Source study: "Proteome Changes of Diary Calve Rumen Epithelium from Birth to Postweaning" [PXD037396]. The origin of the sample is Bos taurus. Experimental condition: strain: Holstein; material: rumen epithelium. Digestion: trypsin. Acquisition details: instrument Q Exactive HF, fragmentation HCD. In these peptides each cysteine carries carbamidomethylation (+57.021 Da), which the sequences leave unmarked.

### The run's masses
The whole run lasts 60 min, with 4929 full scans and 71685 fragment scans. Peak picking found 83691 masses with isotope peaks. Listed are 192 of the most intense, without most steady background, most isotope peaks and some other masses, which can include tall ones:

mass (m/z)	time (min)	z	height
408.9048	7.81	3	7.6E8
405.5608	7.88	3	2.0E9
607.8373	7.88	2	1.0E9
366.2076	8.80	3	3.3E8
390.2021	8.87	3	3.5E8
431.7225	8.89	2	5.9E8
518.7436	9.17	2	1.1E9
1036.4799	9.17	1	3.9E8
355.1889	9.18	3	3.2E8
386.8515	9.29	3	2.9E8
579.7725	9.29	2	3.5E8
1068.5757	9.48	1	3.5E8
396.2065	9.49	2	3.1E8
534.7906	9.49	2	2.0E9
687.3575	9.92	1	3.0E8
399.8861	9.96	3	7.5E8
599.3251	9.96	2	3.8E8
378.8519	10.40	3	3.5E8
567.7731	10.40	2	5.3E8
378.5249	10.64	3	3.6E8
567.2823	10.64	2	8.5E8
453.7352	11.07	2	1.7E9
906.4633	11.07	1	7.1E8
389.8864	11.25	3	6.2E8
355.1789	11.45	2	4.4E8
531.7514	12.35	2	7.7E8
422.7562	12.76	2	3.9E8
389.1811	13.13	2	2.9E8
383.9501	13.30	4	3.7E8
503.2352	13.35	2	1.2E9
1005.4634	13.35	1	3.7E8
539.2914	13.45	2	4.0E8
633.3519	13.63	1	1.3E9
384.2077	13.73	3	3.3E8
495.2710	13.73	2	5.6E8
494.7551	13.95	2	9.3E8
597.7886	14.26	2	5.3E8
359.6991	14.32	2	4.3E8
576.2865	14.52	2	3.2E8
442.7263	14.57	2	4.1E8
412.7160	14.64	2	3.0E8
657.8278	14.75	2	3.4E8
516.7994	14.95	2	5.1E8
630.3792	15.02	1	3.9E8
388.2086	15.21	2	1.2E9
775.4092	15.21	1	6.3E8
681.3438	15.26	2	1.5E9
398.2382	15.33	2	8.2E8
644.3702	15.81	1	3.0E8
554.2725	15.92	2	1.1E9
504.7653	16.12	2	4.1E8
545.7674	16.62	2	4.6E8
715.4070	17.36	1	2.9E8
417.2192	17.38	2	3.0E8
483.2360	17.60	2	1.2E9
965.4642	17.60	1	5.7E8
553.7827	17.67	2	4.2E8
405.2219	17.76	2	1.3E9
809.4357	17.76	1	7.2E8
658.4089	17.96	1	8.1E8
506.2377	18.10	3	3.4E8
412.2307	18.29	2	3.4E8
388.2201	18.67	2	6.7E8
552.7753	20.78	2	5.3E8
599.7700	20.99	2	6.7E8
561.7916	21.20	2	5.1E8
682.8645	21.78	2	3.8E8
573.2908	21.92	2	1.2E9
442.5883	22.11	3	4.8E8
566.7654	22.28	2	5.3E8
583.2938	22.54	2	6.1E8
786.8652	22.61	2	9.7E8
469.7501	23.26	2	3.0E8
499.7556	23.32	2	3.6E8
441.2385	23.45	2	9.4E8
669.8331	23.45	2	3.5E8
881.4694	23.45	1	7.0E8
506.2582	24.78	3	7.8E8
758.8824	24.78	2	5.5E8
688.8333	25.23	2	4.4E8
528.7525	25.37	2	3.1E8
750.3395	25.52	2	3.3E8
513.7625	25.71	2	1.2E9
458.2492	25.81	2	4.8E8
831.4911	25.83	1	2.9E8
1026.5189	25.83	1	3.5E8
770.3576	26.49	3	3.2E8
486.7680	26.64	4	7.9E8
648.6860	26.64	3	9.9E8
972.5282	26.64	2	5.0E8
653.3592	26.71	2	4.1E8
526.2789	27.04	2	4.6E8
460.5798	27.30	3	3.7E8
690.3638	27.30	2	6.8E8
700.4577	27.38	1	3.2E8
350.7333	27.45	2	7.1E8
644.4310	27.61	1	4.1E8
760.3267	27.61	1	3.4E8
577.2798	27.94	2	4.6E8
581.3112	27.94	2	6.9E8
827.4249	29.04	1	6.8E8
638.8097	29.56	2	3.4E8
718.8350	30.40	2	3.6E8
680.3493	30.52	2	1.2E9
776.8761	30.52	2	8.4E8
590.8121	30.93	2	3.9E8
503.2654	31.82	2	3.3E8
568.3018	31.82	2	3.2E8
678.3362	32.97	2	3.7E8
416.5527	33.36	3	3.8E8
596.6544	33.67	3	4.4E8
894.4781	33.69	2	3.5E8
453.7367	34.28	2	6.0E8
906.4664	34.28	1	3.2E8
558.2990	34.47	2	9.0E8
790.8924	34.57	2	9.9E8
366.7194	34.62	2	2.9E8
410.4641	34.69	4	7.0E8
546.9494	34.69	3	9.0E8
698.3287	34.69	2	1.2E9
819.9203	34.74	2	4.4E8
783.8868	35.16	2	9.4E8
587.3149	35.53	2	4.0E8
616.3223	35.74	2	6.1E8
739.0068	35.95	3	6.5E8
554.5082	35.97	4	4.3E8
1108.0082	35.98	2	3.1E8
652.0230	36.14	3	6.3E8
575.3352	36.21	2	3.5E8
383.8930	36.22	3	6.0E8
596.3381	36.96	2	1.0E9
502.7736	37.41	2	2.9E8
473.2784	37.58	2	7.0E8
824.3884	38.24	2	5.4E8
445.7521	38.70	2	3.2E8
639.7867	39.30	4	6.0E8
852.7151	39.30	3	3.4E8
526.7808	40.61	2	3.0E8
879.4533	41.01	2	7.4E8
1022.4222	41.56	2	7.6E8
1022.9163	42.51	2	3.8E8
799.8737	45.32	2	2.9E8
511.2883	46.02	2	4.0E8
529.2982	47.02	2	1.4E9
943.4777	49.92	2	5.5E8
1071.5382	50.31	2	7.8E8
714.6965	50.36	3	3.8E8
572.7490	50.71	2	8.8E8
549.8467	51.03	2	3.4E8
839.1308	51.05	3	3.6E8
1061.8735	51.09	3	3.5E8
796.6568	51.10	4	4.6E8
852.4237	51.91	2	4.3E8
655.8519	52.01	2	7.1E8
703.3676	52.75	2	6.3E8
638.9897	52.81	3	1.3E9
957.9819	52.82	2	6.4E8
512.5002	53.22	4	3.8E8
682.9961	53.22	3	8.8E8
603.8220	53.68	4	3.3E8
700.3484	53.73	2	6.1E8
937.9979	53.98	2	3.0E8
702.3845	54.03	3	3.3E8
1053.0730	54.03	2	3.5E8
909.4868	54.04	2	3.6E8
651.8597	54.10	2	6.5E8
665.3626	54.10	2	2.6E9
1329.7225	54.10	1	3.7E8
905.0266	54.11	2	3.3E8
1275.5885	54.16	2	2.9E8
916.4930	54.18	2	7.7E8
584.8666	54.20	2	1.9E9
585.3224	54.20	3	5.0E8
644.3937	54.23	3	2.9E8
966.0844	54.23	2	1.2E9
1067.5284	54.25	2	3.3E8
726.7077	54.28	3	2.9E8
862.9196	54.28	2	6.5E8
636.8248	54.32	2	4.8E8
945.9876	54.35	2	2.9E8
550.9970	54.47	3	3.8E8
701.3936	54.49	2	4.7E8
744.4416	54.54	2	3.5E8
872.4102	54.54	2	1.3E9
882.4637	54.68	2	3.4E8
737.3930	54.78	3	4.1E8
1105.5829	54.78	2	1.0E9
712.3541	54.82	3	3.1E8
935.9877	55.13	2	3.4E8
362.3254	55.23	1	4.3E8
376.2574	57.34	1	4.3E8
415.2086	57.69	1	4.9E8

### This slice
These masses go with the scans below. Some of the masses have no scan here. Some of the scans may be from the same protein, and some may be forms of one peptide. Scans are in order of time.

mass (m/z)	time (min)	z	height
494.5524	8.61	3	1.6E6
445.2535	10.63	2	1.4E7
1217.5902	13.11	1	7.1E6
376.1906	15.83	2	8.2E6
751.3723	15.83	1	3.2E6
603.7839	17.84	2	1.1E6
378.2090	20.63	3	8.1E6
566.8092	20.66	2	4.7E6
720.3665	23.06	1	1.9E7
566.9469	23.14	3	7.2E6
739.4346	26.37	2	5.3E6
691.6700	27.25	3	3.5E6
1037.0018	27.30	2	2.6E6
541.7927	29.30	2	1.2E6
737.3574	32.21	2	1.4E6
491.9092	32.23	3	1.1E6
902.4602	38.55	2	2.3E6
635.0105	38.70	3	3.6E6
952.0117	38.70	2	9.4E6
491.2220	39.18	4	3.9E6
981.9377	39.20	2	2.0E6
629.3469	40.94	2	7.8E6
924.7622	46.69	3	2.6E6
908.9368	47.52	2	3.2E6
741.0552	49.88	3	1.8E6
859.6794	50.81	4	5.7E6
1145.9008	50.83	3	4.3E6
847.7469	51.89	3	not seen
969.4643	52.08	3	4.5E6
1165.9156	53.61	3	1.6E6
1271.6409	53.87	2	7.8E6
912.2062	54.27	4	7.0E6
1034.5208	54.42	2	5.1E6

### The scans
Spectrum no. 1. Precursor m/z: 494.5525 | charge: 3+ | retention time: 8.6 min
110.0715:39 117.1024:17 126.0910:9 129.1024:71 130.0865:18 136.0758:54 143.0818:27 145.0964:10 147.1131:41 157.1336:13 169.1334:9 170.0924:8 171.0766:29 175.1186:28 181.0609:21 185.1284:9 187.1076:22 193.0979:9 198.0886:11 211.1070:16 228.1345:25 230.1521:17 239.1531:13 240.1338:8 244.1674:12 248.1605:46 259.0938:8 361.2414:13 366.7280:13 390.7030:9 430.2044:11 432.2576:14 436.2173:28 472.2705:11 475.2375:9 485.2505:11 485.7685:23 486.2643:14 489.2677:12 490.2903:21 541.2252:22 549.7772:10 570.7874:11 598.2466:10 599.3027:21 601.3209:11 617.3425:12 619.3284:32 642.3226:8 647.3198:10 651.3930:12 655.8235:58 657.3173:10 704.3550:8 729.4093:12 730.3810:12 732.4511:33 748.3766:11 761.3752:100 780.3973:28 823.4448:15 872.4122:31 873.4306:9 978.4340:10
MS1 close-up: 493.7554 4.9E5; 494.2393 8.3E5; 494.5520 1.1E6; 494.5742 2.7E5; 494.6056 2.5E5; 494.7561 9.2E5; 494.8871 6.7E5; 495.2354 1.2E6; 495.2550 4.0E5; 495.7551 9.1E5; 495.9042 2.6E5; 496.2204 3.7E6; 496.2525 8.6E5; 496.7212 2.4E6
Peptide: NM[+15.9949]NKDDEEEITK - confident
Source protein: Tenascin (TNC, A0A3Q1LLF1)
Peak annotations: y1-H2O 129.1024 | y1-NH3 130.0865 | y1 147.1131 | b2-CH4SO 198.0886 | y2-H2O 230.1521 | y2 248.1605 | y3 361.2414 | y4-H2O 472.2705 | y4 490.2903 | y5-H2O 601.3209 | y5 619.3284 | y6 748.3766 | y8 978.4340

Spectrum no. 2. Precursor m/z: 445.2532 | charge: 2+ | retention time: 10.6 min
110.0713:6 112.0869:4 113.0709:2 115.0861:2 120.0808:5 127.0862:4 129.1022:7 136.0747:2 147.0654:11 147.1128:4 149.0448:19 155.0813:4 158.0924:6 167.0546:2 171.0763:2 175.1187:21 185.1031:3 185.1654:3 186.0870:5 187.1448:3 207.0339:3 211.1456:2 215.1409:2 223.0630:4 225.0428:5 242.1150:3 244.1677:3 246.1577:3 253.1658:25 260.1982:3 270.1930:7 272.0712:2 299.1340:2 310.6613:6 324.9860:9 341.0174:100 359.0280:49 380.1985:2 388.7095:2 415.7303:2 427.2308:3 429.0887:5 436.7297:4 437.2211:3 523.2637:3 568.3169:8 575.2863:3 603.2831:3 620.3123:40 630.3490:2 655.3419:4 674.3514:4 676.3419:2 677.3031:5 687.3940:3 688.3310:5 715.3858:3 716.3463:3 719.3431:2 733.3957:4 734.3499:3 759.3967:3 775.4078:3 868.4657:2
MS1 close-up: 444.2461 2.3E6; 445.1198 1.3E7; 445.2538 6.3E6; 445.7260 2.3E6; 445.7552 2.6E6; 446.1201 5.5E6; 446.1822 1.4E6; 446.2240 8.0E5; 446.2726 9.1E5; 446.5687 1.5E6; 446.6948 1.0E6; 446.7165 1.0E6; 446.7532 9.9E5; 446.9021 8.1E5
Peptide: LRPSNFR - leaning
Source protein: Tenascin (TNC, A0A3Q1LLF1), if the peptide is right
Peak annotations: Imm-R-NH3 112.0869 | Imm-F 120.0808 | y1-NH3 158.0924 | y1 175.1187 | b2-NH3 253.1658 | b2 270.1930 | int PSN 299.1340 | y5++ 310.6613 | y6-NH3++ 380.1985 | y6++ 388.7095 | y4 523.2637 | b5 568.3169 | y5-NH3 603.2831 | y5 620.3123 | a6 687.3940 | b6 715.3858 | y6-NH3 759.3967

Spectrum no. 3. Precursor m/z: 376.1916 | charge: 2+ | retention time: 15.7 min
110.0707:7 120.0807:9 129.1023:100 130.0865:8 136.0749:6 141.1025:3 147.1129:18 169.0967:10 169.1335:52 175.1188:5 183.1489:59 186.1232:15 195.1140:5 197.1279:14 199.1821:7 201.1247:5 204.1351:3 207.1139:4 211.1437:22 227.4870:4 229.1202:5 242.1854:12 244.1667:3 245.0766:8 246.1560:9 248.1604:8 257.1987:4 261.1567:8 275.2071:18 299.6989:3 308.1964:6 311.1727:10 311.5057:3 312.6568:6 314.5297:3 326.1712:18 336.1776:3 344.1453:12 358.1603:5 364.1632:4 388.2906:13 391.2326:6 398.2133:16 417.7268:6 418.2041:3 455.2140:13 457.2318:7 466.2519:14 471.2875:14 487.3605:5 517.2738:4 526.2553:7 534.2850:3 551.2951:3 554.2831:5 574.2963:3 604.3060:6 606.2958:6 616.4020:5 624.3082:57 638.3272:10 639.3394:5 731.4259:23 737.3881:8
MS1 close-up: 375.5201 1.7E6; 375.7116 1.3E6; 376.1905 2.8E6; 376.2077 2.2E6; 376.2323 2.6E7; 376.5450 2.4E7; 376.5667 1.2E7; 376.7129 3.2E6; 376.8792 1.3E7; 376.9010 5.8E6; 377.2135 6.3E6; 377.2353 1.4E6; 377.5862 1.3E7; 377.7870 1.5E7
Peptide: FSVGDAR - fairly confident
Source protein: Tenascin (TNC, A0A3Q1LLF1)
Peak annotations: Imm-F 120.0807 | y1 175.1188 | a2 207.1139 | y2 246.1560 | y4 418.2041 | y5 517.2738 | y6 604.3060
Further peaks fit a co-eluting peptide: GKPLDEVLKK, 3+, precursor 376.23. Ions: y1 147.1129 | b2 186.1232 | y2 275.2071 | y3 388.2906 | y4 487.3605 | y5 616.4020 | y6 731.4259

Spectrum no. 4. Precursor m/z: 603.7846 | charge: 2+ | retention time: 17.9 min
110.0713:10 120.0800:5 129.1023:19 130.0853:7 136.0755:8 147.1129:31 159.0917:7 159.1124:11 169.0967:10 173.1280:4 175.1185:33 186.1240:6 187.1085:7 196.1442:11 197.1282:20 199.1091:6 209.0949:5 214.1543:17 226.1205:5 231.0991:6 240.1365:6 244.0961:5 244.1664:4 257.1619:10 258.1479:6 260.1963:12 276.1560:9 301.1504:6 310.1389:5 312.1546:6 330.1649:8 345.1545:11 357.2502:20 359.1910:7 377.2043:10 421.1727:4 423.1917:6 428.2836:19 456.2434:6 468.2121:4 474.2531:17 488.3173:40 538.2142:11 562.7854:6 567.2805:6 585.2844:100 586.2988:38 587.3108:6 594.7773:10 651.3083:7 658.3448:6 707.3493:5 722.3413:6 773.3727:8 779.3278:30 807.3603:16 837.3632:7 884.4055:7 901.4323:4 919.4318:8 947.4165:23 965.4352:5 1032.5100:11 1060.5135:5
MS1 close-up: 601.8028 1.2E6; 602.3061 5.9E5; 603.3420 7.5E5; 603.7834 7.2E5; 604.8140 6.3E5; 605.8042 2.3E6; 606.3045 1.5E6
Peptide: QIQDAIDM[+15.9949]EK - confident
Source protein: ATP synthase peripheral stalk subunit b, mitochondrial (ATP5PB, P13619)
Peak annotations: y1-H2O 129.1023 | y1-NH3 130.0853 | y1 147.1129 | a2 214.1543 | y2-H2O 258.1479 | y2 276.1560 | y3-CH4SO 359.1910 | y3 423.1917 | b4-NH3 468.2121 | y4 538.2142 | p-H2O++ 594.7773 | y5 651.3083 | y6-CH4SO 658.3448 | y6 722.3413 | y7-CH4SO 773.3727 | y7 837.3632 | y8-CH4SO 901.4323 | y8-H2O 947.4165 | y8 965.4352 | y9-H2O 1060.5135

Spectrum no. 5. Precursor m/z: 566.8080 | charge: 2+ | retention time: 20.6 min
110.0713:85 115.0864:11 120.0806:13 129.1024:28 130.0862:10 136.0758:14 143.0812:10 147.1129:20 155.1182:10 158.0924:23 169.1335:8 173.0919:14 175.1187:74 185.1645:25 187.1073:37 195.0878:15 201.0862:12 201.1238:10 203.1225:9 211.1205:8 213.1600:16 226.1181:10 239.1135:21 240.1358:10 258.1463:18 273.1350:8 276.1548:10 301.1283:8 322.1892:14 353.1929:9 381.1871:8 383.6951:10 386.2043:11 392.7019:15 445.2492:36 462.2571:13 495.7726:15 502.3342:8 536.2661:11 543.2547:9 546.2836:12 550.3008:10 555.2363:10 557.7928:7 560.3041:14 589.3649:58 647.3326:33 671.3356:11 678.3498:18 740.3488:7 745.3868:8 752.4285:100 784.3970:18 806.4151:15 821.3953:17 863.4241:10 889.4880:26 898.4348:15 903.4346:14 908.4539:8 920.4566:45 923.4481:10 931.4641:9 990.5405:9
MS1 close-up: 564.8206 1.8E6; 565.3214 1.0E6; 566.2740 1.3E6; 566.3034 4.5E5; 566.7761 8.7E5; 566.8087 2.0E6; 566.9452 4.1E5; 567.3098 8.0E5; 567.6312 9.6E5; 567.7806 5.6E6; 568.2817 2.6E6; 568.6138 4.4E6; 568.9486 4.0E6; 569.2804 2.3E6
Peptide: AATHYSITIR - confident
Source protein: Tenascin (TNC, A0A3Q1LLF1)
Peak annotations: Imm-H 110.0713 | a2 115.0864 | Imm-Y 136.0758 | b2 143.0812 | y1-NH3 158.0924 | int AT 173.0919 | y1 175.1187 | int SI 201.1238 | int TH-CO 211.1205 | b3-H2O 226.1181 | int TH 239.1135 | int HY-CO 273.1350 | int HY 301.1283 | a4 353.1929 | b4 381.1871 | y7++ 445.2492 | y8++ 495.7726 | y4 502.3342 | y5 589.3649 | y6 752.4285 | y7 889.4880 | y8 990.5405

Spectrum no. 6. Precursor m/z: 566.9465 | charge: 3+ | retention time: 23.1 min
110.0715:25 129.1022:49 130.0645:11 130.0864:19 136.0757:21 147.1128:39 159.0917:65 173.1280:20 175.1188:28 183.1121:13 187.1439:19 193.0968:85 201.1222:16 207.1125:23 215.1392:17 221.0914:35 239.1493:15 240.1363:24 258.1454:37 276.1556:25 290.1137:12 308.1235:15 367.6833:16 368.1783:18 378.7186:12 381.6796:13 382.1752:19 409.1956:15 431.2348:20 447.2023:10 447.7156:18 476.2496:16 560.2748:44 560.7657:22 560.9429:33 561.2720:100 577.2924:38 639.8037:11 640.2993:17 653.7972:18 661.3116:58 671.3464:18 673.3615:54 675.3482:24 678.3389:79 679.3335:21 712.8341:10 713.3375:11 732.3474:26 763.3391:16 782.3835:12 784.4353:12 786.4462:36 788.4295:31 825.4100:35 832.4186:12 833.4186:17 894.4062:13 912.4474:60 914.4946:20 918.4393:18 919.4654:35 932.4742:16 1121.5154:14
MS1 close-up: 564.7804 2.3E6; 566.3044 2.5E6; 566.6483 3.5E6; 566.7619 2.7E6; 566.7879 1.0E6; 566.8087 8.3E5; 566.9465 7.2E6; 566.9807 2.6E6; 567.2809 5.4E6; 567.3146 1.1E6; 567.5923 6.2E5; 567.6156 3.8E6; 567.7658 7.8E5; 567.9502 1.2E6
Peptide: QKEQEHMINWVEK - fairly confident
Source protein: ATP synthase peripheral stalk subunit b, mitochondrial (ATP5PB, P13619)
Peak annotations: Imm-H 110.0715 | y1-H2O 129.1022 | y1-NH3 130.0864 | y1 147.1128 | Imm-W 159.0917 | b2-H2O 239.1493 | b2-NH3 240.1363 | y2-H2O 258.1454 | y2 276.1556 | b6-H2O++ 381.6796 | b6-NH3++ 382.1752 | b7-H2O++ 447.2023 | b9-H2O++ 560.7657 | p-H2O+++ 560.9429 | p-NH3+++ 561.2720 | b10-H2O++ 653.7972 | y5 675.3482 | y11-H2O++ 712.8341 | y11-H2O++ 13C 713.3375 | b6-NH3 763.3391 | y6 788.4295 | y7 919.4654
Further peaks fit a co-eluting peptide: GYSFTTTAER, 2+, precursor 566.76. Ions: y1 175.1188 | b2 221.0914 | b3 308.1235 | y4 476.2496 | y5 577.2924 | y6 678.3389 | y7 825.4100 | y8 912.4474

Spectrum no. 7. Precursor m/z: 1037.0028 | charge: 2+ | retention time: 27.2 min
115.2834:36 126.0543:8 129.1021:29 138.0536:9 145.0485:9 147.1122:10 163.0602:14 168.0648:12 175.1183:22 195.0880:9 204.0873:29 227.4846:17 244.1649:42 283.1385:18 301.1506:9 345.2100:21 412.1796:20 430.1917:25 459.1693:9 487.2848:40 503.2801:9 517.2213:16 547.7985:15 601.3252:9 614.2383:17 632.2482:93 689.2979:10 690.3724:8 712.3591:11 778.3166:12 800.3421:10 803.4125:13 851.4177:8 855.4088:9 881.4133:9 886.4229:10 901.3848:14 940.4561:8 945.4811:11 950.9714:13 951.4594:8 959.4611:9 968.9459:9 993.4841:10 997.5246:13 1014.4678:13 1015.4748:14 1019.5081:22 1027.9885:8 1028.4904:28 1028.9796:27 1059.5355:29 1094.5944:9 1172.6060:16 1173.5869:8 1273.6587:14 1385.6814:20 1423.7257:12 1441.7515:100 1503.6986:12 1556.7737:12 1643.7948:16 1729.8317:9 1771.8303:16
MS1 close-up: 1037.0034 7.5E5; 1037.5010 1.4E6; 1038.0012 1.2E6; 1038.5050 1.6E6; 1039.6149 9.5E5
Peptide: GDKESDPATINAATELDTPK - confident
Source protein: Tenascin (TNC, A0A3Q1LLF1)
Peak annotations: y1-H2O 129.1021 | y1 147.1122 | y2 244.1649 | b3-H2O 283.1385 | b3 301.1506 | y3 345.2100 | b4-H2O 412.1796 | b4 430.1917 | b5 517.2213 | b6-H2O 614.2383 | b6 632.2482 | b8 800.3421 | y7 803.4125 | b9 901.3848 | y9 945.4811 | y18++ 950.9714 | b10 1014.4678 | b10 13C 1015.4748 | p-H2O++ 1027.9885 | p-NH3++ 1028.4904 | y10 1059.5355 | y11 1172.6060 | y12 1273.6587 | y14-H2O 1423.7257 | y14 1441.7515 | y15 1556.7737 | y16 1643.7948

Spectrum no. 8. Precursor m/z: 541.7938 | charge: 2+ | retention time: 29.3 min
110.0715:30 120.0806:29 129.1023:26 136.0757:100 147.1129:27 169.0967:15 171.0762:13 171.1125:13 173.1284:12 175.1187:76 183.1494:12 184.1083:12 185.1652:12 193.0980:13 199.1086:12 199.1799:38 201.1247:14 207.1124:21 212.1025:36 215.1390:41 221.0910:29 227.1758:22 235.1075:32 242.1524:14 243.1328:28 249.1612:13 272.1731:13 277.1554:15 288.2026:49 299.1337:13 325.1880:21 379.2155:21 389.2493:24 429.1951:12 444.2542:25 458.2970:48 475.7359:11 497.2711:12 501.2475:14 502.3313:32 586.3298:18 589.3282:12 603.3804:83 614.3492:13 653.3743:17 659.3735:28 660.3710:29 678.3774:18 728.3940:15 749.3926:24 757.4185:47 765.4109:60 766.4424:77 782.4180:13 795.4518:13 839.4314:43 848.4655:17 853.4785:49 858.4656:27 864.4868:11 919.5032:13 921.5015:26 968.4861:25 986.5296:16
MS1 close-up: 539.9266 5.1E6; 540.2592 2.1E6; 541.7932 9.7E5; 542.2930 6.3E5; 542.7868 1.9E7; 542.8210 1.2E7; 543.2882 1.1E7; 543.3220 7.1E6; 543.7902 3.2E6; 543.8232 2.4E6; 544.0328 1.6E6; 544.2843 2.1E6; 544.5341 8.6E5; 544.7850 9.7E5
Peptide: AGTSYTITLR - confident
Source protein: Tenascin (TNC, A0A3Q1LLF1)
Peak annotations: Imm-Y 136.0757 | y1 175.1187 | b3-H2O 212.1025 | y2 288.2026 | b4-H2O 299.1337 | y3 389.2493 | y9-H2O++ 497.2711 | y4 502.3313 | y5 603.3804 | y6 766.4424 | y7 853.4785
Further peaks fit a co-eluting peptide: YGVSGYPTLK, 2+, precursor 542.79. Ions: y1 147.1129 | b2 221.0910 | y4 458.2970 | y6 678.3774 | y7 765.4109 | y9 921.5015

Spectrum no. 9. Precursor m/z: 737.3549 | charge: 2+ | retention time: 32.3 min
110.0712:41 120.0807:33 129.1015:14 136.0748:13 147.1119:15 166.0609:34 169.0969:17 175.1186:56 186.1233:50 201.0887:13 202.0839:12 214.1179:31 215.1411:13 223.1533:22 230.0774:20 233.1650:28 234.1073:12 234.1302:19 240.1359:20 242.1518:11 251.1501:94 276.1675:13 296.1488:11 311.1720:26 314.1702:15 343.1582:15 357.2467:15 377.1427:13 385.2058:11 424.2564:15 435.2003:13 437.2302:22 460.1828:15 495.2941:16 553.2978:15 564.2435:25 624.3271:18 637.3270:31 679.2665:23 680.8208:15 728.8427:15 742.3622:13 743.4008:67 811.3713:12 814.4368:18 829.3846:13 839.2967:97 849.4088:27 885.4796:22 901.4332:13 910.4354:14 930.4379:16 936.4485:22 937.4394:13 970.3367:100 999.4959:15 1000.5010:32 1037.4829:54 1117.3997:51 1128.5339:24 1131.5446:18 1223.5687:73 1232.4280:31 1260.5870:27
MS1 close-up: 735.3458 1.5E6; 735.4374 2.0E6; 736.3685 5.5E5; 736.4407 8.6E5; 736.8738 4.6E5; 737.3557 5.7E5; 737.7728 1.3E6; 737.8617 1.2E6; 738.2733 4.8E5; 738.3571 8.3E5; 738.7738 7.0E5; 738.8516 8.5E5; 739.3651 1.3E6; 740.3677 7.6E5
Peptide: LHWTSPDGIYER - confident
Source protein: Tenascin (TNC, A0A3Q1LLF1)
Peak annotations: Imm-H 110.0712 | Imm-Y 136.0748 | y1 175.1186 | a2 223.1533 | b2 251.1501 | b3 437.2302 | y5 637.3270 | y11++ 680.8208 | p-NH3++ 728.8427 | y7 849.4088 | y8 936.4485 | y9 1037.4829 | y10 1223.5687
Further peaks fit a co-eluting peptide: VDVAVNCAGIAVASK, 2+, precursor 737.39. Ions: y1 147.1119 | b3 314.1702 | b4 385.2058 | b8 829.3846 | b10 999.4959

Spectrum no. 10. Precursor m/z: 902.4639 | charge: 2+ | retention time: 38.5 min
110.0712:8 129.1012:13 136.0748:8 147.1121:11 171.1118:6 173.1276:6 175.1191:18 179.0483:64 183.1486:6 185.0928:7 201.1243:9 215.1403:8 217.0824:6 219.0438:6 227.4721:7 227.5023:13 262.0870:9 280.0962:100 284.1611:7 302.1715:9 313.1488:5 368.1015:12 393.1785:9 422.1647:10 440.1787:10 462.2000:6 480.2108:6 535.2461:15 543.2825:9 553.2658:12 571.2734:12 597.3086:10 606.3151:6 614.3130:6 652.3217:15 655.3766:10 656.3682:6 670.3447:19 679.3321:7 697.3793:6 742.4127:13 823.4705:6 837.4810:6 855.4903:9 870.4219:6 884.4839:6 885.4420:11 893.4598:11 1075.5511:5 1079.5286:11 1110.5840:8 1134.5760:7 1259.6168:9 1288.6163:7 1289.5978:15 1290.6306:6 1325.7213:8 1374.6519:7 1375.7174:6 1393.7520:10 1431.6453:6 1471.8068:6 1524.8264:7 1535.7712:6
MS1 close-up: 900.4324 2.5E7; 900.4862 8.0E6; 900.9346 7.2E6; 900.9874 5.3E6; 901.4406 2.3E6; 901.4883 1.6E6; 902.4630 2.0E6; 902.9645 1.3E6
Peptide: ESGPSLVKPSQTLSLTC - confident
Source protein: Ig-like domain-containing protein (LOC104968484, G3N188)
Peak annotations: int SL-CO 173.1276 | y1 179.0483 | int PS 185.0928 | int SL 201.1243 | int TL 215.1403 | b2 217.0824 | y2-H2O 262.0870 | y2 280.0962 | int TLS-H2O 284.1611 | int TLS 302.1715 | int PSQ 313.1488 | y3 393.1785 | b5-H2O 440.1787 | y4-H2O 462.2000 | y4 480.2108 | b6-H2O 553.2658 | b6 571.2734 | b12-H2O++ 597.3086 | b12++ 606.3151 | int PSQTLS 614.3130 | b7-H2O 652.3217 | b7 670.3447 | b14-H2O++ 697.3793 | p-H2O++ 893.4598 | b11 1110.5840 | y10 1134.5760 | b14-H2O 1393.7520 | b15 1524.8264

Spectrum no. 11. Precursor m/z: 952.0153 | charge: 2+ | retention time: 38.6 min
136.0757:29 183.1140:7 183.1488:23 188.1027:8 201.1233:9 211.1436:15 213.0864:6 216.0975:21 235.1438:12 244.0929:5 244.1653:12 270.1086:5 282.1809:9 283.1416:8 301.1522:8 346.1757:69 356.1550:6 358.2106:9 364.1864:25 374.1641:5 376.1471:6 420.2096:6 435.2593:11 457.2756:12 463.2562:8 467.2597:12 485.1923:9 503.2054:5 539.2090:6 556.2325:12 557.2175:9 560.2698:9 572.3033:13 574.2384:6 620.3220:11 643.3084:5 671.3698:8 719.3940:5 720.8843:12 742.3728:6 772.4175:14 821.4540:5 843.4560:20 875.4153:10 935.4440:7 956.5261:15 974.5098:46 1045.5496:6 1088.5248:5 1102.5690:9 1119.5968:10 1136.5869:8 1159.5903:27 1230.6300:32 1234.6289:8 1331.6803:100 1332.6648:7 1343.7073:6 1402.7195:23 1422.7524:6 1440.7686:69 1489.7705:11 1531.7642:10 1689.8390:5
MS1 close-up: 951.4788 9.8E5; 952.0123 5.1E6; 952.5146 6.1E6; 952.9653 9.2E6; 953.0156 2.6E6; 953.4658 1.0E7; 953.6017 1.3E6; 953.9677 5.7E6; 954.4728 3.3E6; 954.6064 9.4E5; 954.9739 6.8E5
Peptide: VTYVPIAGGAPSAVTVDGTK - confident
Source protein: Tenascin (TNC, A0A3Q1LLF1)
Peak annotations: Imm-Y 136.0757 | b2-H2O 183.1140 | int PI-CO 183.1488 | b2 201.1233 | int PI 211.1436 | int PIA 282.1809 | int GGAP 283.1416 | b3-H2O 346.1757 | b3 364.1864 | y4 420.2096 | a4 435.2593 | b4 463.2562 | int PIAGGA 467.2597 | y6 620.3220 | y7 719.3940 | y16++ 720.8843 | y8-H2O 772.4175 | y10 974.5098 | y11 1045.5496 | y12 1102.5690 | y13 1159.5903 | y14 1230.6300 | y15 1343.7073 | y16-H2O 1422.7524 | y16 1440.7686
Further peaks fit a co-eluting peptide: NTGTEAPDYLATVDVNPK, 2+, precursor 952.96. Ions: b2 216.0975 | y2 244.1653 | y3 358.2106 | b4 374.1641 | y4 457.2756 | b5 503.2054 | y5 572.3033 | y6 671.3698 | y8 843.4560 | y10 1119.5968 | y11 1234.6289 | y12 1331.6803 | y13 1402.7195 | y14 1531.7642 | y16 1689.8390

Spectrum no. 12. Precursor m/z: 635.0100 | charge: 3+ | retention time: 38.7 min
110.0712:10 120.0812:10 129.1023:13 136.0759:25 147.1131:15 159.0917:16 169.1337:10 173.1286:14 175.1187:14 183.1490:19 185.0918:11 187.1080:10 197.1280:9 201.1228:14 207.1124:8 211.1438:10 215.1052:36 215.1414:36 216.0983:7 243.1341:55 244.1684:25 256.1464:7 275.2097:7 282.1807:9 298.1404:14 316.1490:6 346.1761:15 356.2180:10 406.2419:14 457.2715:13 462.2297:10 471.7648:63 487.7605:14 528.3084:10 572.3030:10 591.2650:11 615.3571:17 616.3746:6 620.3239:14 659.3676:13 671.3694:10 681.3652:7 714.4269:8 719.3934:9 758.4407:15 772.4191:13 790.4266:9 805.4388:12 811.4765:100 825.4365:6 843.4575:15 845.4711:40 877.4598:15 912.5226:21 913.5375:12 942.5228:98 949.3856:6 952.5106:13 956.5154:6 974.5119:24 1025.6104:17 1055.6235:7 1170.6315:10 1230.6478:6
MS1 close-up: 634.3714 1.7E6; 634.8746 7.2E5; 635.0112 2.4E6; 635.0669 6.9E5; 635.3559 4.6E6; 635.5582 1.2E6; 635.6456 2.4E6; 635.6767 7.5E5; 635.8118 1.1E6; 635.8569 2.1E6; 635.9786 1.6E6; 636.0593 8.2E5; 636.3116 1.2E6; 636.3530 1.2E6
Same neutral mass as scan 11, in a different charge state and at about the same time. The peaks in common include that scan's b2, y6, y7 and y10.
Peptide: VTYVPIAGGAPSAVTVDGTK - fairly confident
Source protein: Tenascin (TNC, A0A3Q1LLF1)
Peak annotations: y1-H2O 129.1023 | Imm-Y 136.0759 | y1 147.1131 | a2 173.1286 | b2 201.1228 | b3-H2O 346.1761 | y10++ 487.7605 | y6 620.3239 | y7 719.3934 | y8-H2O 772.4191 | y8 790.4266 | y9 877.4598 | y10 974.5119
Further peaks fit a co-eluting peptide: VDLPSVNLSTPK, 2+, precursor 635.35. Ions: y6 659.3676 | y7 758.4407 | y8 845.4711 | y9 942.5228 | y11 1170.6315

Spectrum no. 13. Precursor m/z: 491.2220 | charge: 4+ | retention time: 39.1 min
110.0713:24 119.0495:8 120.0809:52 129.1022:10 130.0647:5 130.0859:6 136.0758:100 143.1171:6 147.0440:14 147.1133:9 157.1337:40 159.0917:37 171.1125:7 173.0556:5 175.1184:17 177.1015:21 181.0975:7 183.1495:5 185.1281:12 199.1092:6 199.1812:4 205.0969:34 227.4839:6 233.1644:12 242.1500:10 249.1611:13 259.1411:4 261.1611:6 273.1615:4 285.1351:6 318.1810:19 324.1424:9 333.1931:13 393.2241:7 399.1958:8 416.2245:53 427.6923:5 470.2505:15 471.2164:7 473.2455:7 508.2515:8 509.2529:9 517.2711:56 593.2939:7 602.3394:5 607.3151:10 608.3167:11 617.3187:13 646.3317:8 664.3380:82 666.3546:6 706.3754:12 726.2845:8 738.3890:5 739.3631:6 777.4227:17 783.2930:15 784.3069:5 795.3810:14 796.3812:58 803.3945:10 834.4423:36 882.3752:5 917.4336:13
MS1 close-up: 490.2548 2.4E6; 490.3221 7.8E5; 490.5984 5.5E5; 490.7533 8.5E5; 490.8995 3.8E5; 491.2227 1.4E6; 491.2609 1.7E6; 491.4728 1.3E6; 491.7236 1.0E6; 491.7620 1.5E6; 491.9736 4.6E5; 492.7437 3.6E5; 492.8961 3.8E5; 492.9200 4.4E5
Peptide: YGDNSHSQGVNWFHWK - fairly confident
Source protein: Tenascin (TNC, A0A3Q1LLF1)
Peak annotations: Imm-H 110.0713 | Imm-F 120.0809 | y1-H2O 129.1022 | y1-NH3 130.0859 | Imm-Y 136.0758 | y1 147.1133 | Imm-W 159.0917 | y2 333.1931 | int QGVN 399.1958 | y3 470.2505 | int WFH 471.2164 | y4 617.3187 | y5 803.3945 | y6 917.4336
Further peaks fit a co-eluting peptide: FGLFTPGSR, 2+, precursor 491.26. Ions: y1 175.1184 | b2 205.0969 | b3 318.1810 | y4 416.2245 | y5 517.2711 | y6 664.3380 | y7 777.4227 | y8 834.4423

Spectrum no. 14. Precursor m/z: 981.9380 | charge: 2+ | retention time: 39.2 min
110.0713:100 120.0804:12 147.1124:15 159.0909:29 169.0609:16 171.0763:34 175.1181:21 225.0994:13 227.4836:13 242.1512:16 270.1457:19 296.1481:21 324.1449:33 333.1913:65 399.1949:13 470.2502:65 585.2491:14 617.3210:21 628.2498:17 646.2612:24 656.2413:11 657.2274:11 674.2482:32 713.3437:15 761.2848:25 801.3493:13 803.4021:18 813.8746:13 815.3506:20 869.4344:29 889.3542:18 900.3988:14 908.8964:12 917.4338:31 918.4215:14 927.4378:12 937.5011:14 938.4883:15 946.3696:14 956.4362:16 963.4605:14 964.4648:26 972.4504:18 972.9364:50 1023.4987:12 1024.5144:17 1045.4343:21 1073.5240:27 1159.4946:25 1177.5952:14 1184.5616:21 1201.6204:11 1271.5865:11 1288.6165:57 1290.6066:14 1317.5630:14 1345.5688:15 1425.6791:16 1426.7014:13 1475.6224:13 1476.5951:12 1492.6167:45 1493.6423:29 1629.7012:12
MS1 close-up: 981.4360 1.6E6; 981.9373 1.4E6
Peptide: YGDNSHSQGVNWFHWK selected as M+1 - confident
Source protein: Tenascin (TNC, A0A3Q1LLF1)
Peak annotations: Imm-H 110.0713 | Imm-F 120.0804 | y1 147.1124 | Imm-W 159.0909 | int SH 225.0994 | int HW-CO 296.1481 | int HW 324.1449 | y2 333.1913 | y3 470.2502 | y4 617.3210 | a6 646.2612 | b6-H2O 656.2413 | b6-NH3 657.2274 | b6 674.2482 | y11++ 713.3437 | b7 761.2848 | y5 803.4021 | y13++ 813.8746 | b14++ 815.3506 | b8 889.3542 | y6-NH3 900.3988 | y6 917.4338 | b9 946.3696 | p-H2O++ 972.4504 | p-NH3++ 972.9364 | b10 1045.4343 | y8 1073.5240 | b11 1159.4946 | y9-NH3 1184.5616 | y10-NH3 1271.5865 | y10 1288.6165 | a12 1317.5630 | b12 1345.5688 | y11 1425.6791 | b13-NH3 1475.6224 | b13 1492.6167 | b14 1629.7012

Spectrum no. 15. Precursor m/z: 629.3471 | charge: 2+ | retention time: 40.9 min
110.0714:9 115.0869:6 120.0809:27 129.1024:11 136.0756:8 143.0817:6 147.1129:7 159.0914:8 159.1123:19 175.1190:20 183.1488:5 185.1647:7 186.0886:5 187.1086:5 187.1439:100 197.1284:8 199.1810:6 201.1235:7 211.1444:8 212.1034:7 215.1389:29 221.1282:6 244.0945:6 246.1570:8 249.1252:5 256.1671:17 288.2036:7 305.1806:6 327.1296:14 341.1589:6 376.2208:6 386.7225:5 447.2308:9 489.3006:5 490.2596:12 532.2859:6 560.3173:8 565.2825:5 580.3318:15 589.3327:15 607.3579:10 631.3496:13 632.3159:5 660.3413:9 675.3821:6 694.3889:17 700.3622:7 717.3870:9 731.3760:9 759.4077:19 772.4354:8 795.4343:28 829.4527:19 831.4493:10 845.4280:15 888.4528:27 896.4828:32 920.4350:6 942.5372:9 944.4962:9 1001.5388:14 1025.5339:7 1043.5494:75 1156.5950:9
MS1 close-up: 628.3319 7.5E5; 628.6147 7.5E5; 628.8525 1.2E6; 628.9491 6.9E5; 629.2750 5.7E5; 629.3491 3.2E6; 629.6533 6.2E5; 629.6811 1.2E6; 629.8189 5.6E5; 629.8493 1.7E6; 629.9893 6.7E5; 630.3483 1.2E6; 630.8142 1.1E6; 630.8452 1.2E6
Peptide: TIFTTSGVLYR - confident
Source protein: Tenascin (TNC, A0A3Q1LLF1)
Peak annotations: Imm-F 120.0809 | Imm-Y 136.0756 | y1 175.1190 | a2 187.1439 | b2-H2O 197.1284 | b2 215.1389 | int FT-CO 221.1282 | int FT 249.1252 | int VLY 376.2208 | y5 607.3579 | y6 694.3889 | y7 795.4343 | y8 896.4828 | y9-H2O 1025.5339 | y9 1043.5494

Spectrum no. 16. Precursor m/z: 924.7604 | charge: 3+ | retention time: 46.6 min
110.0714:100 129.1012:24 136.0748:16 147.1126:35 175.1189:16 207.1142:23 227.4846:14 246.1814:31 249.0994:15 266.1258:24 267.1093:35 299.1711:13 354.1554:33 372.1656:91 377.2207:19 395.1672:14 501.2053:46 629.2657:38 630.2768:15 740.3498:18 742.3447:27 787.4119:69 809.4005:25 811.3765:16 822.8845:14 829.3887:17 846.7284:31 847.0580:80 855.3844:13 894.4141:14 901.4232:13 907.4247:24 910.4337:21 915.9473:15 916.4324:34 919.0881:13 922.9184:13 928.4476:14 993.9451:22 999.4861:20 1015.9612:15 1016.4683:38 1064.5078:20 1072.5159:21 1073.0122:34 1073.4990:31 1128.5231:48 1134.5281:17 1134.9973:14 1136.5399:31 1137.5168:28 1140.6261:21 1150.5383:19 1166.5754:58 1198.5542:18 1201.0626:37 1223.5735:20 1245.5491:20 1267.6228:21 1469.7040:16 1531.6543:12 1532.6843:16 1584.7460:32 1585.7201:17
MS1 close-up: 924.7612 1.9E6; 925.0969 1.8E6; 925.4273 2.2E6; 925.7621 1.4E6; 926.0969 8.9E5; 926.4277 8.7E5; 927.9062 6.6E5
Peptide: unassigned

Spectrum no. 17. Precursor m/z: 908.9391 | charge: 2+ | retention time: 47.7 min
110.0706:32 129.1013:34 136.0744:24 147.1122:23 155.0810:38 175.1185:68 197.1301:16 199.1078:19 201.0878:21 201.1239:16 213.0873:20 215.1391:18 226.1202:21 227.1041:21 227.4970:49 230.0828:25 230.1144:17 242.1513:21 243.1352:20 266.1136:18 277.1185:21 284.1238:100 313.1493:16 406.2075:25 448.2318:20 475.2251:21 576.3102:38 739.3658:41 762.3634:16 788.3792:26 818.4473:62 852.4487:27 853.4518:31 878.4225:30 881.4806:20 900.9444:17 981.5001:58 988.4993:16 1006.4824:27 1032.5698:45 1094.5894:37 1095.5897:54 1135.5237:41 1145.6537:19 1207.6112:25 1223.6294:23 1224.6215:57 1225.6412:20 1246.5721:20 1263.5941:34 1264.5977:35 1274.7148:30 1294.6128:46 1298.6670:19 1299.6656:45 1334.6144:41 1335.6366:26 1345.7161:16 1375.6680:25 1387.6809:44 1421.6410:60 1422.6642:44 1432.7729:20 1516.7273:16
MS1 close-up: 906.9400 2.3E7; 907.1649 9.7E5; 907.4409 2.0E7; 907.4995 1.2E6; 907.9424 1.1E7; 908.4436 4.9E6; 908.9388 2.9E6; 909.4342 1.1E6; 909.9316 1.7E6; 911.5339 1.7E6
Peptide: EATEYEIELYGISSGR - confident
Source protein: Tenascin (TNC, A0A3Q1LLF1)
Peak annotations: Imm-Y 136.0744 | y1 175.1185 | b2 201.0878 | b3-H2O 284.1238 | y4 406.2075 | y6 576.3102 | y7 739.3658 | y8 852.4487 | y9 981.5001 | y10 1094.5894 | y11 1223.6294

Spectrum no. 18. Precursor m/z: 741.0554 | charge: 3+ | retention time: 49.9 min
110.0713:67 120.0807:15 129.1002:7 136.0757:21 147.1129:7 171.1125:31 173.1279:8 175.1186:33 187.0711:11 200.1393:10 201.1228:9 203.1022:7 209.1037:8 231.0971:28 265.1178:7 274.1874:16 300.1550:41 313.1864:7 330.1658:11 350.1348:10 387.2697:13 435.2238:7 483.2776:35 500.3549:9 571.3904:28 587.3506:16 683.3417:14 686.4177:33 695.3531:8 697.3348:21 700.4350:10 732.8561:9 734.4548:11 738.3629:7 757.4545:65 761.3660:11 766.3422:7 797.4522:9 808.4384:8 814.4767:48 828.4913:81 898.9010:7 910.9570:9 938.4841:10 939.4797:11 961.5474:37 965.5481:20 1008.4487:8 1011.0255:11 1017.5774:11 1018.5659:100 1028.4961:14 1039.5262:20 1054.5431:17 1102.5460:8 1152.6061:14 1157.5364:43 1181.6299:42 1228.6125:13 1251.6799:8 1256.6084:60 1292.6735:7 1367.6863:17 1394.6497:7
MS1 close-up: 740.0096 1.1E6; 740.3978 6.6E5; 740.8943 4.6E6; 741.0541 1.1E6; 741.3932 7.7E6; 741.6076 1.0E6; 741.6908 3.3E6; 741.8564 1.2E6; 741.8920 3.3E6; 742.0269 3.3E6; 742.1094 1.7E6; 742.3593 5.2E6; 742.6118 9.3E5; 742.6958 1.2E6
Peptide: LSAEQLRDDEVHAGLGELLR - confident
Source protein: Serpin H1 (SERPINH1, Q2KJH6)
Peak annotations: Imm-H 110.0713 | int GL 171.1125 | a2 173.1279 | y1 175.1186 | int GE 187.0711 | b2 201.1228 | int HA 209.1037 | int LGE 300.1550 | y9++ 483.2776 | y5 587.3506 | b12++ 697.3348 | y6 700.4350 | b13++ 732.8561 | y7 757.4545 | b14++ 761.3660 | y8 828.4913 | y9 965.5481 | y18++ 1011.0255 | b9 1028.4961 | y19++ 1054.5431 | b10 1157.5364 | a11 1228.6125 | b11 1256.6084

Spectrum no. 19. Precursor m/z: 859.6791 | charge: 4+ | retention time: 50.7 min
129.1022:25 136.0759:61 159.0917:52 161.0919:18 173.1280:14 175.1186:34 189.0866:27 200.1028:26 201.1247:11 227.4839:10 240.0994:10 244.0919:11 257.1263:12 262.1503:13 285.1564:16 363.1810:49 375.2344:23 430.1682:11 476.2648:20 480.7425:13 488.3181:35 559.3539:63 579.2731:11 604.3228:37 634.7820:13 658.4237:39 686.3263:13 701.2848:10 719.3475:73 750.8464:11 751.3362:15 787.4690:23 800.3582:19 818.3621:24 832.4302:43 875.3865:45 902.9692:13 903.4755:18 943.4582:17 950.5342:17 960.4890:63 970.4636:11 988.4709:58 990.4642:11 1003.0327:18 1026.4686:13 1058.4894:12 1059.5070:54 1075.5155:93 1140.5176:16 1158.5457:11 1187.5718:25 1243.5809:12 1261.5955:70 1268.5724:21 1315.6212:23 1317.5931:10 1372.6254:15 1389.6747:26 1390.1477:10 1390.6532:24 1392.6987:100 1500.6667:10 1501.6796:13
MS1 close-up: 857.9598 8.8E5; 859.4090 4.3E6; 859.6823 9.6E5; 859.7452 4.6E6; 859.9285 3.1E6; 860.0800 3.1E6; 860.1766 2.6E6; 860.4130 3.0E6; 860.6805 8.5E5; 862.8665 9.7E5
Peptide: TSIDLTHEENQYSIGNLKPDTEYEVALISR - confident
Source protein: Tenascin (TNC, A0A3Q1LLF1)
Peak annotations: Imm-Y 136.0759 | a2 161.0919 | y1 175.1186 | b2 189.0866 | y2 262.1503 | int IGN 285.1564 | y3 375.2344 | y4 488.3181 | y5 559.3539 | y6 658.4237 | y7 787.4690 | y16++ 902.9692 | y16++ 13C 903.4755 | y8 950.5342 | y18++ 1003.0327 | b9 1026.4686 | b10 1140.5176 | b22++ 1243.5809 | b11 1268.5724 | y12 1392.6987 | b13-H2O 1500.6667 | b13-H2O 13C 1501.6796
Further peaks fit a co-eluting peptide: YTEHSTVGLAQQWDQLDQLGMR, 3+, precursor 859.41. Ions: y3 363.1810 | y4 476.2648 | y5 604.3228 | y6 719.3475 | b7 818.3621 | y7 832.4302 | b8 875.3865 | y8 960.4890 | b9 988.4709 | b10 1059.5070 | y9 1075.5155 | b11 1187.5718 | y10 1261.5955 | b12 1315.6212

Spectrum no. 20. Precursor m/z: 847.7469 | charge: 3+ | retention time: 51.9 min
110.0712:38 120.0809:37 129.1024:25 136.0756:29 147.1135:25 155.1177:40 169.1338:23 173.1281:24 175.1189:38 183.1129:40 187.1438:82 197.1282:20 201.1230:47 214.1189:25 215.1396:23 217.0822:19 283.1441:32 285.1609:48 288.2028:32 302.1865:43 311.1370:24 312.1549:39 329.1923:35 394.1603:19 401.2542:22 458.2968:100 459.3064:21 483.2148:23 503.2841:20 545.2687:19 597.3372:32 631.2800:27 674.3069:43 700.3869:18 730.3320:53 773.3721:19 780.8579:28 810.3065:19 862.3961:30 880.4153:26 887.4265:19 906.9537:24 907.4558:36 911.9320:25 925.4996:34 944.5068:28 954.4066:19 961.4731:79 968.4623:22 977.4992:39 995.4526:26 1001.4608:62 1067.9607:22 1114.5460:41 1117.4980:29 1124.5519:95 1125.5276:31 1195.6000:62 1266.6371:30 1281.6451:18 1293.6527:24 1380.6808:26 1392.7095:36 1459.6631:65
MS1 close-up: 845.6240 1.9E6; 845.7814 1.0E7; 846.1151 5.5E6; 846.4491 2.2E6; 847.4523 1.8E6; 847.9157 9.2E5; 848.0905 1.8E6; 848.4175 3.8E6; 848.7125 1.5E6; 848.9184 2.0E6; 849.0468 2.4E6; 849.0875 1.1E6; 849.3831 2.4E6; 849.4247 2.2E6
Peptide: VTEYLIVYTPTHEDGLEMQFR - fairly confident
Source protein: Tenascin (TNC, A0A3Q1LLF1)
Peak annotations: Imm-H 110.0712 | Imm-F 120.0809 | Imm-Y 136.0756 | a2 173.1281 | y1 175.1189 | b2-H2O 183.1129 | b2 201.1230 | b3-H2O 312.1549 | int TEY 394.1603 | y10++ 631.2800 | y12++ 730.3320 | y13++ 780.8579 | y14++ 862.3961 | b16-H2O++ 907.4558 | y15++ 911.9320 | y16++ 968.4623 | y8 995.4526 | y12 1459.6631
Further peaks fit a co-eluting peptide: ESVNAAFEMTLAEGVK, 2+, precursor 848.41. Ions: y1 147.1135 | b2 217.0822 | y5 503.2841 | y9 977.4992 | y11 1195.6000 | y12 1266.6371 | y13 1380.6808

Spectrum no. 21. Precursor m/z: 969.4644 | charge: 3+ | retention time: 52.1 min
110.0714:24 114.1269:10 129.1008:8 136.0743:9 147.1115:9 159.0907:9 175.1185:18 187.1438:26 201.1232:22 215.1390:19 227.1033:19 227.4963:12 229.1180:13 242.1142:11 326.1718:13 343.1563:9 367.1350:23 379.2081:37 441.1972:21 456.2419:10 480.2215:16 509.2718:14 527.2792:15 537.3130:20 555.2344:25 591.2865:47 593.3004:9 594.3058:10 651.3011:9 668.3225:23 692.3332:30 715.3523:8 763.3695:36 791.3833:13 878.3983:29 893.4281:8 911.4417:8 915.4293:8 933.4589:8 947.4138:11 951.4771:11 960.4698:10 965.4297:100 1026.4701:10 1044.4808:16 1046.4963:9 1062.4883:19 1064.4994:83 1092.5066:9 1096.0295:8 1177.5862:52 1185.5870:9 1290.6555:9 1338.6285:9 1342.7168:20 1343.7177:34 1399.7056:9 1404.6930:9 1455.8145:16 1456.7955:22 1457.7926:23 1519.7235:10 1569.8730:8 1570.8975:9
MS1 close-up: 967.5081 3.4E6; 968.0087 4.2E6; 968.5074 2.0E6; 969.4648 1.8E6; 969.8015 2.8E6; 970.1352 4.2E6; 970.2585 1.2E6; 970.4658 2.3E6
Peptide: TISATASTEAEPEVDNLLVSDATPDGFR - confident
Source protein: Tenascin (TNC, A0A3Q1LLF1)
Peak annotations: y1 175.1185 | a2 187.1438 | int IS 201.1232 | b2 215.1390 | int EP 227.1033 | int EV 229.1180 | int PEV 326.1718 | y3 379.2081 | int PEVD 441.1972 | b5-H2O 456.2419 | b6-H2O 527.2792 | y5 591.2865 | int PEVDNL 668.3225 | y6 692.3332 | b8-H2O 715.3523 | y7 763.3695 | y8 878.3983 | b10-H2O 915.4293 | b10 933.4589 | y9-H2O 947.4138 | y9 965.4297 | b11-H2O 1044.4808 | y10-H2O 1046.4963 | b11 1062.4883 | y10 1064.4994 | y11 1177.5862 | y12 1290.6555 | y13 1404.6930 | y14 1519.7235

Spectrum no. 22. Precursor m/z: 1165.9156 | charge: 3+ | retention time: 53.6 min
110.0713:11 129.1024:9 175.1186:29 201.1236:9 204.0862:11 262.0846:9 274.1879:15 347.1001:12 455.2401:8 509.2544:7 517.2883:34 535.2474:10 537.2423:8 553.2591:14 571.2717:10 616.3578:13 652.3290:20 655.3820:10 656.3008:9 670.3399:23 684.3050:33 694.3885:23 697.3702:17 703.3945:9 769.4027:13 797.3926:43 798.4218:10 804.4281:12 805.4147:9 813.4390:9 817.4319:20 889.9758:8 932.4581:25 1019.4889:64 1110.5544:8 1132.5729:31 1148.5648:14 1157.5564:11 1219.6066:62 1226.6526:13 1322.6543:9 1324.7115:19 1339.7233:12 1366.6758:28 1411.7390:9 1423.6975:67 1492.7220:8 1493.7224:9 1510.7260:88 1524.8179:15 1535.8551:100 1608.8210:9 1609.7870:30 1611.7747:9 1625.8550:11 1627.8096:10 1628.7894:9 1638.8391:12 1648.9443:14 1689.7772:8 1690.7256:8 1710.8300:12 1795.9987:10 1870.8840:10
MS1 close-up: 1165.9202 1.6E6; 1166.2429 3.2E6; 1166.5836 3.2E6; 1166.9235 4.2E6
Against scan 10, the neutral mass is about 1691.81 Da heavier. Recurring here: that scan's b6, b7 and b15. Shifted by that mass: scan 10's y1 to 1870.8840 (y17 here).
Peptide: ESGPSLVKPSQTLSLTCTVSGFSLSDNSVGWVR - confident
Source protein: a variant or close relative of Ig-like domain-containing protein (LOC104968484, G3N188)
Peak annotations: y1 175.1186 | int SL 201.1236 | int TC 262.0846 | y2 274.1879 | y4 517.2883 | b6-H2O 553.2591 | b6 571.2717 | y5 616.3578 | b7-H2O 652.3290 | b7 670.3399 | b14-H2O++ 697.3702 | y6 703.3945 | b16-H2O++ 804.4281 | b16++ 813.4390 | y7 817.4319 | y8 932.4581 | y9 1019.4889 | y10 1132.5729 | y11 1219.6066 | b13 1324.7115 | y12 1366.6758 | b14 1411.7390 | y13 1423.6975 | y14-H2O 1492.7220 | y14-H2O 13C 1493.7224 | y14 1510.7260 | b15 1524.8179 | y15 1609.7870 | b31++ 1611.7747 | y16 1710.8300 | y17 1870.8840

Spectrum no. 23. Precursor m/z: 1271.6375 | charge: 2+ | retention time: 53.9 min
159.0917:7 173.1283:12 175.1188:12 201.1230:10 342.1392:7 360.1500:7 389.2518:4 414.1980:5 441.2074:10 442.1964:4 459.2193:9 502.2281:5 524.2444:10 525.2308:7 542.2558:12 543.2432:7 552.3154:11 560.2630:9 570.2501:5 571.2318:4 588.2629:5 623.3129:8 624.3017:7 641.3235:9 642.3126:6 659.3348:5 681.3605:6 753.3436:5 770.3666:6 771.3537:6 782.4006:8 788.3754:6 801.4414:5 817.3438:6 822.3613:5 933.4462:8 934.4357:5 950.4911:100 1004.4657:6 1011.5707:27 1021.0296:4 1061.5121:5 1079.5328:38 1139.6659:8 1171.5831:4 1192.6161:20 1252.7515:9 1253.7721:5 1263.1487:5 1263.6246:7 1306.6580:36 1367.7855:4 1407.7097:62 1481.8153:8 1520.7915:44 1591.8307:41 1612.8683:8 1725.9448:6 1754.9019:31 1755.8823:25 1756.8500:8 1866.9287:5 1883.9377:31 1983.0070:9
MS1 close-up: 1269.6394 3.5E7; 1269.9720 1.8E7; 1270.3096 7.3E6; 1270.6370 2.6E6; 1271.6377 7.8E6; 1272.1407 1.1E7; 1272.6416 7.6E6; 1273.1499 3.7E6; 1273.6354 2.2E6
Peptide: TVSGNTVEYALTNLEPATEYTLR - confident
Source protein: Tenascin (TNC, A0A3Q1LLF1)
Peak annotations: a2 173.1283 | y1 175.1188 | b2 201.1230 | int SGNT 360.1500 | y3 389.2518 | b5-H2O 441.2074 | b5-NH3 442.1964 | b5 459.2193 | b6-H2O 542.2558 | b6-NH3 543.2432 | y4 552.3154 | b6 560.2630 | b7-H2O 641.3235 | b7-NH3 642.3126 | b7 659.3348 | y5 681.3605 | b8-H2O 770.3666 | b8-NH3 771.3537 | y6 782.4006 | b8 788.3754 | y8 950.4911 | b10-H2O 1004.4657 | y9-H2O 1061.5121 | y9 1079.5328 | y21++ 1171.5831 | y10 1192.6161 | y11 1306.6580 | y12 1407.7097 | y13 1520.7915 | y14 1591.8307 | y15 1754.9019 | y16-NH3 1866.9287 | y16 1883.9377 | y17 1983.0070

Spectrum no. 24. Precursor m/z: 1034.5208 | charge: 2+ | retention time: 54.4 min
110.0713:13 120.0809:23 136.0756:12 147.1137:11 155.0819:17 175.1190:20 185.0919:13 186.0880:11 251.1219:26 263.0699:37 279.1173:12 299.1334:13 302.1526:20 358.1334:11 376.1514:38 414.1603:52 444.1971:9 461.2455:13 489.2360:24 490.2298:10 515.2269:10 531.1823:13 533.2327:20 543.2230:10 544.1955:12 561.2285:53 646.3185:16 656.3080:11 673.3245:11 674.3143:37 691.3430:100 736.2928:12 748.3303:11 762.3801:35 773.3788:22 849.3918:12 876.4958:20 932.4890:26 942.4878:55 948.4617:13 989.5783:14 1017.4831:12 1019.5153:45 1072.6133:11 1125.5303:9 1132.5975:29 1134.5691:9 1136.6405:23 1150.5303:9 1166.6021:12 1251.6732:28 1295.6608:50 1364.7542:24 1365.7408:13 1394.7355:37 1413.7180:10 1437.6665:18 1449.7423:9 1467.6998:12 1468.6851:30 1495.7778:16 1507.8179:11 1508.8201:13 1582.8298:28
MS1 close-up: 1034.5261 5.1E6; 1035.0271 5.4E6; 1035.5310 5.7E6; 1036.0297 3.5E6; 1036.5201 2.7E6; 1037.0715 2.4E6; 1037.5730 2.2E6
Peptide: PSNDFIVYLSGLAPSMQTK - confident
Source protein: Tenascin (TNC, A0A3Q1LLF1)
Peak annotations: Imm-F 120.0809 | Imm-Y 136.0756 | y1 147.1137 | b2 185.0919 | b3 299.1334 | b4 414.1603 | y4-NH3 490.2298 | a5 533.2327 | b5-H2O 543.2230 | b5-NH3 544.1955 | b5 561.2285 | a6 646.3185 | b6-H2O 656.3080 | y6-H2O 673.3245 | b6 674.3143 | y6 691.3430 | y7 762.3801 | b7 773.3788 | y9 932.4890 | y17++ 942.4878 | y10 1019.5153 | y11 1132.5975 | y12 1295.6608 | y13 1394.7355 | y14 1507.8179 | y14 13C 1508.8201

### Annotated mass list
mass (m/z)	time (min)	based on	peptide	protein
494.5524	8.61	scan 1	NM[+15.9949]NKDDEEEITK	TNC
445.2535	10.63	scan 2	LRPSNFR (uncertain)	TNC, if the peptide is right
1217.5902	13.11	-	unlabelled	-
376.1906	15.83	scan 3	FSVGDAR	TNC
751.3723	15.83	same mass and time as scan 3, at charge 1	FSVGDAR	TNC
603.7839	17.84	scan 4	QIQDAIDM[+15.9949]EK	ATP5PB
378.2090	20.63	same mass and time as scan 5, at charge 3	AATHYSITIR	TNC
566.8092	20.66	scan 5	AATHYSITIR	TNC
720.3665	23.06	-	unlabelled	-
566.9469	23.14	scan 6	QKEQEHMINWVEK	ATP5PB
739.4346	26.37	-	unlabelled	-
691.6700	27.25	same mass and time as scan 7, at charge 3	GDKESDPATINAATELDTPK	TNC
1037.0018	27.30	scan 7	GDKESDPATINAATELDTPK	TNC
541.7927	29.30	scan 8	AGTSYTITLR	TNC
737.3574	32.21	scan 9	LHWTSPDGIYER	TNC
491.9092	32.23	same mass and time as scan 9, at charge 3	LHWTSPDGIYER	TNC
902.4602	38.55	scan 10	ESGPSLVKPSQTLSLTC	Ig-like domain-containing protein (G3N188)
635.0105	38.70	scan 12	VTYVPIAGGAPSAVTVDGTK	TNC
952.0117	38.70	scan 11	VTYVPIAGGAPSAVTVDGTK	TNC
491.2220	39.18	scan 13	YGDNSHSQGVNWFHWK	TNC
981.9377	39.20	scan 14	YGDNSHSQGVNWFHWK selected as M+1	TNC
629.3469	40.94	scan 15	TIFTTSGVLYR	TNC
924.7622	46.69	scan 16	unlabelled	-
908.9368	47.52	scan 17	EATEYEIELYGISSGR	TNC
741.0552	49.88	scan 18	LSAEQLRDDEVHAGLGELLR	SERPINH1
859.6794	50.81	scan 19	TSIDLTHEENQYSIGNLKPDTEYEVALISR	TNC
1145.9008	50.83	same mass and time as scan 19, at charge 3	TSIDLTHEENQYSIGNLKPDTEYEVALISR	TNC
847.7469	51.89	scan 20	VTEYLIVYTPTHEDGLEMQFR	TNC
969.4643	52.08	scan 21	TISATASTEAEPEVDNLLVSDATPDGFR	TNC
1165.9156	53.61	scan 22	ESGPSLVKPSQTLSLTCTVSGFSLSDNSVGWVR	a variant or close relative of Ig-like domain-containing protein (G3N188)
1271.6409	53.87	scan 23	TVSGNTVEYALTNLEPATEYTLR	TNC
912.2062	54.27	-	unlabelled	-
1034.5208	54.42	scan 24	PSNDFIVYLSGLAPSMQTK	TNC

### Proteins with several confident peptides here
- Scans 1, 3, 5, 7, 8, 9, 11, 12, 13, 14, 15, 17, 19, 20, 21, 23 and 24: 15 peptides of Tenascin (TNC, A0A3Q1LLF1). These scans cover residues 649-669, 748-759, 847-876, 970-989, 1227-1236, 1274-1285, 1318-1327, 1500-1546, 1591-1606, 1651-1670, 1753-1775, 1878-1888, 1999-2005 and 2067-2082 of its 2110 residues. Scan 2 may belong here too.
- Scans 4 and 6: 2 peptides of ATP synthase peripheral stalk subunit b, mitochondrial (ATP5PB, P13619). These scans cover residues 145-154 and 209-221 of its 256 residues.
- Scans 10 and 22: 2 peptides of Ig-like domain-containing protein (LOC104968484, G3N188) or of its close relatives.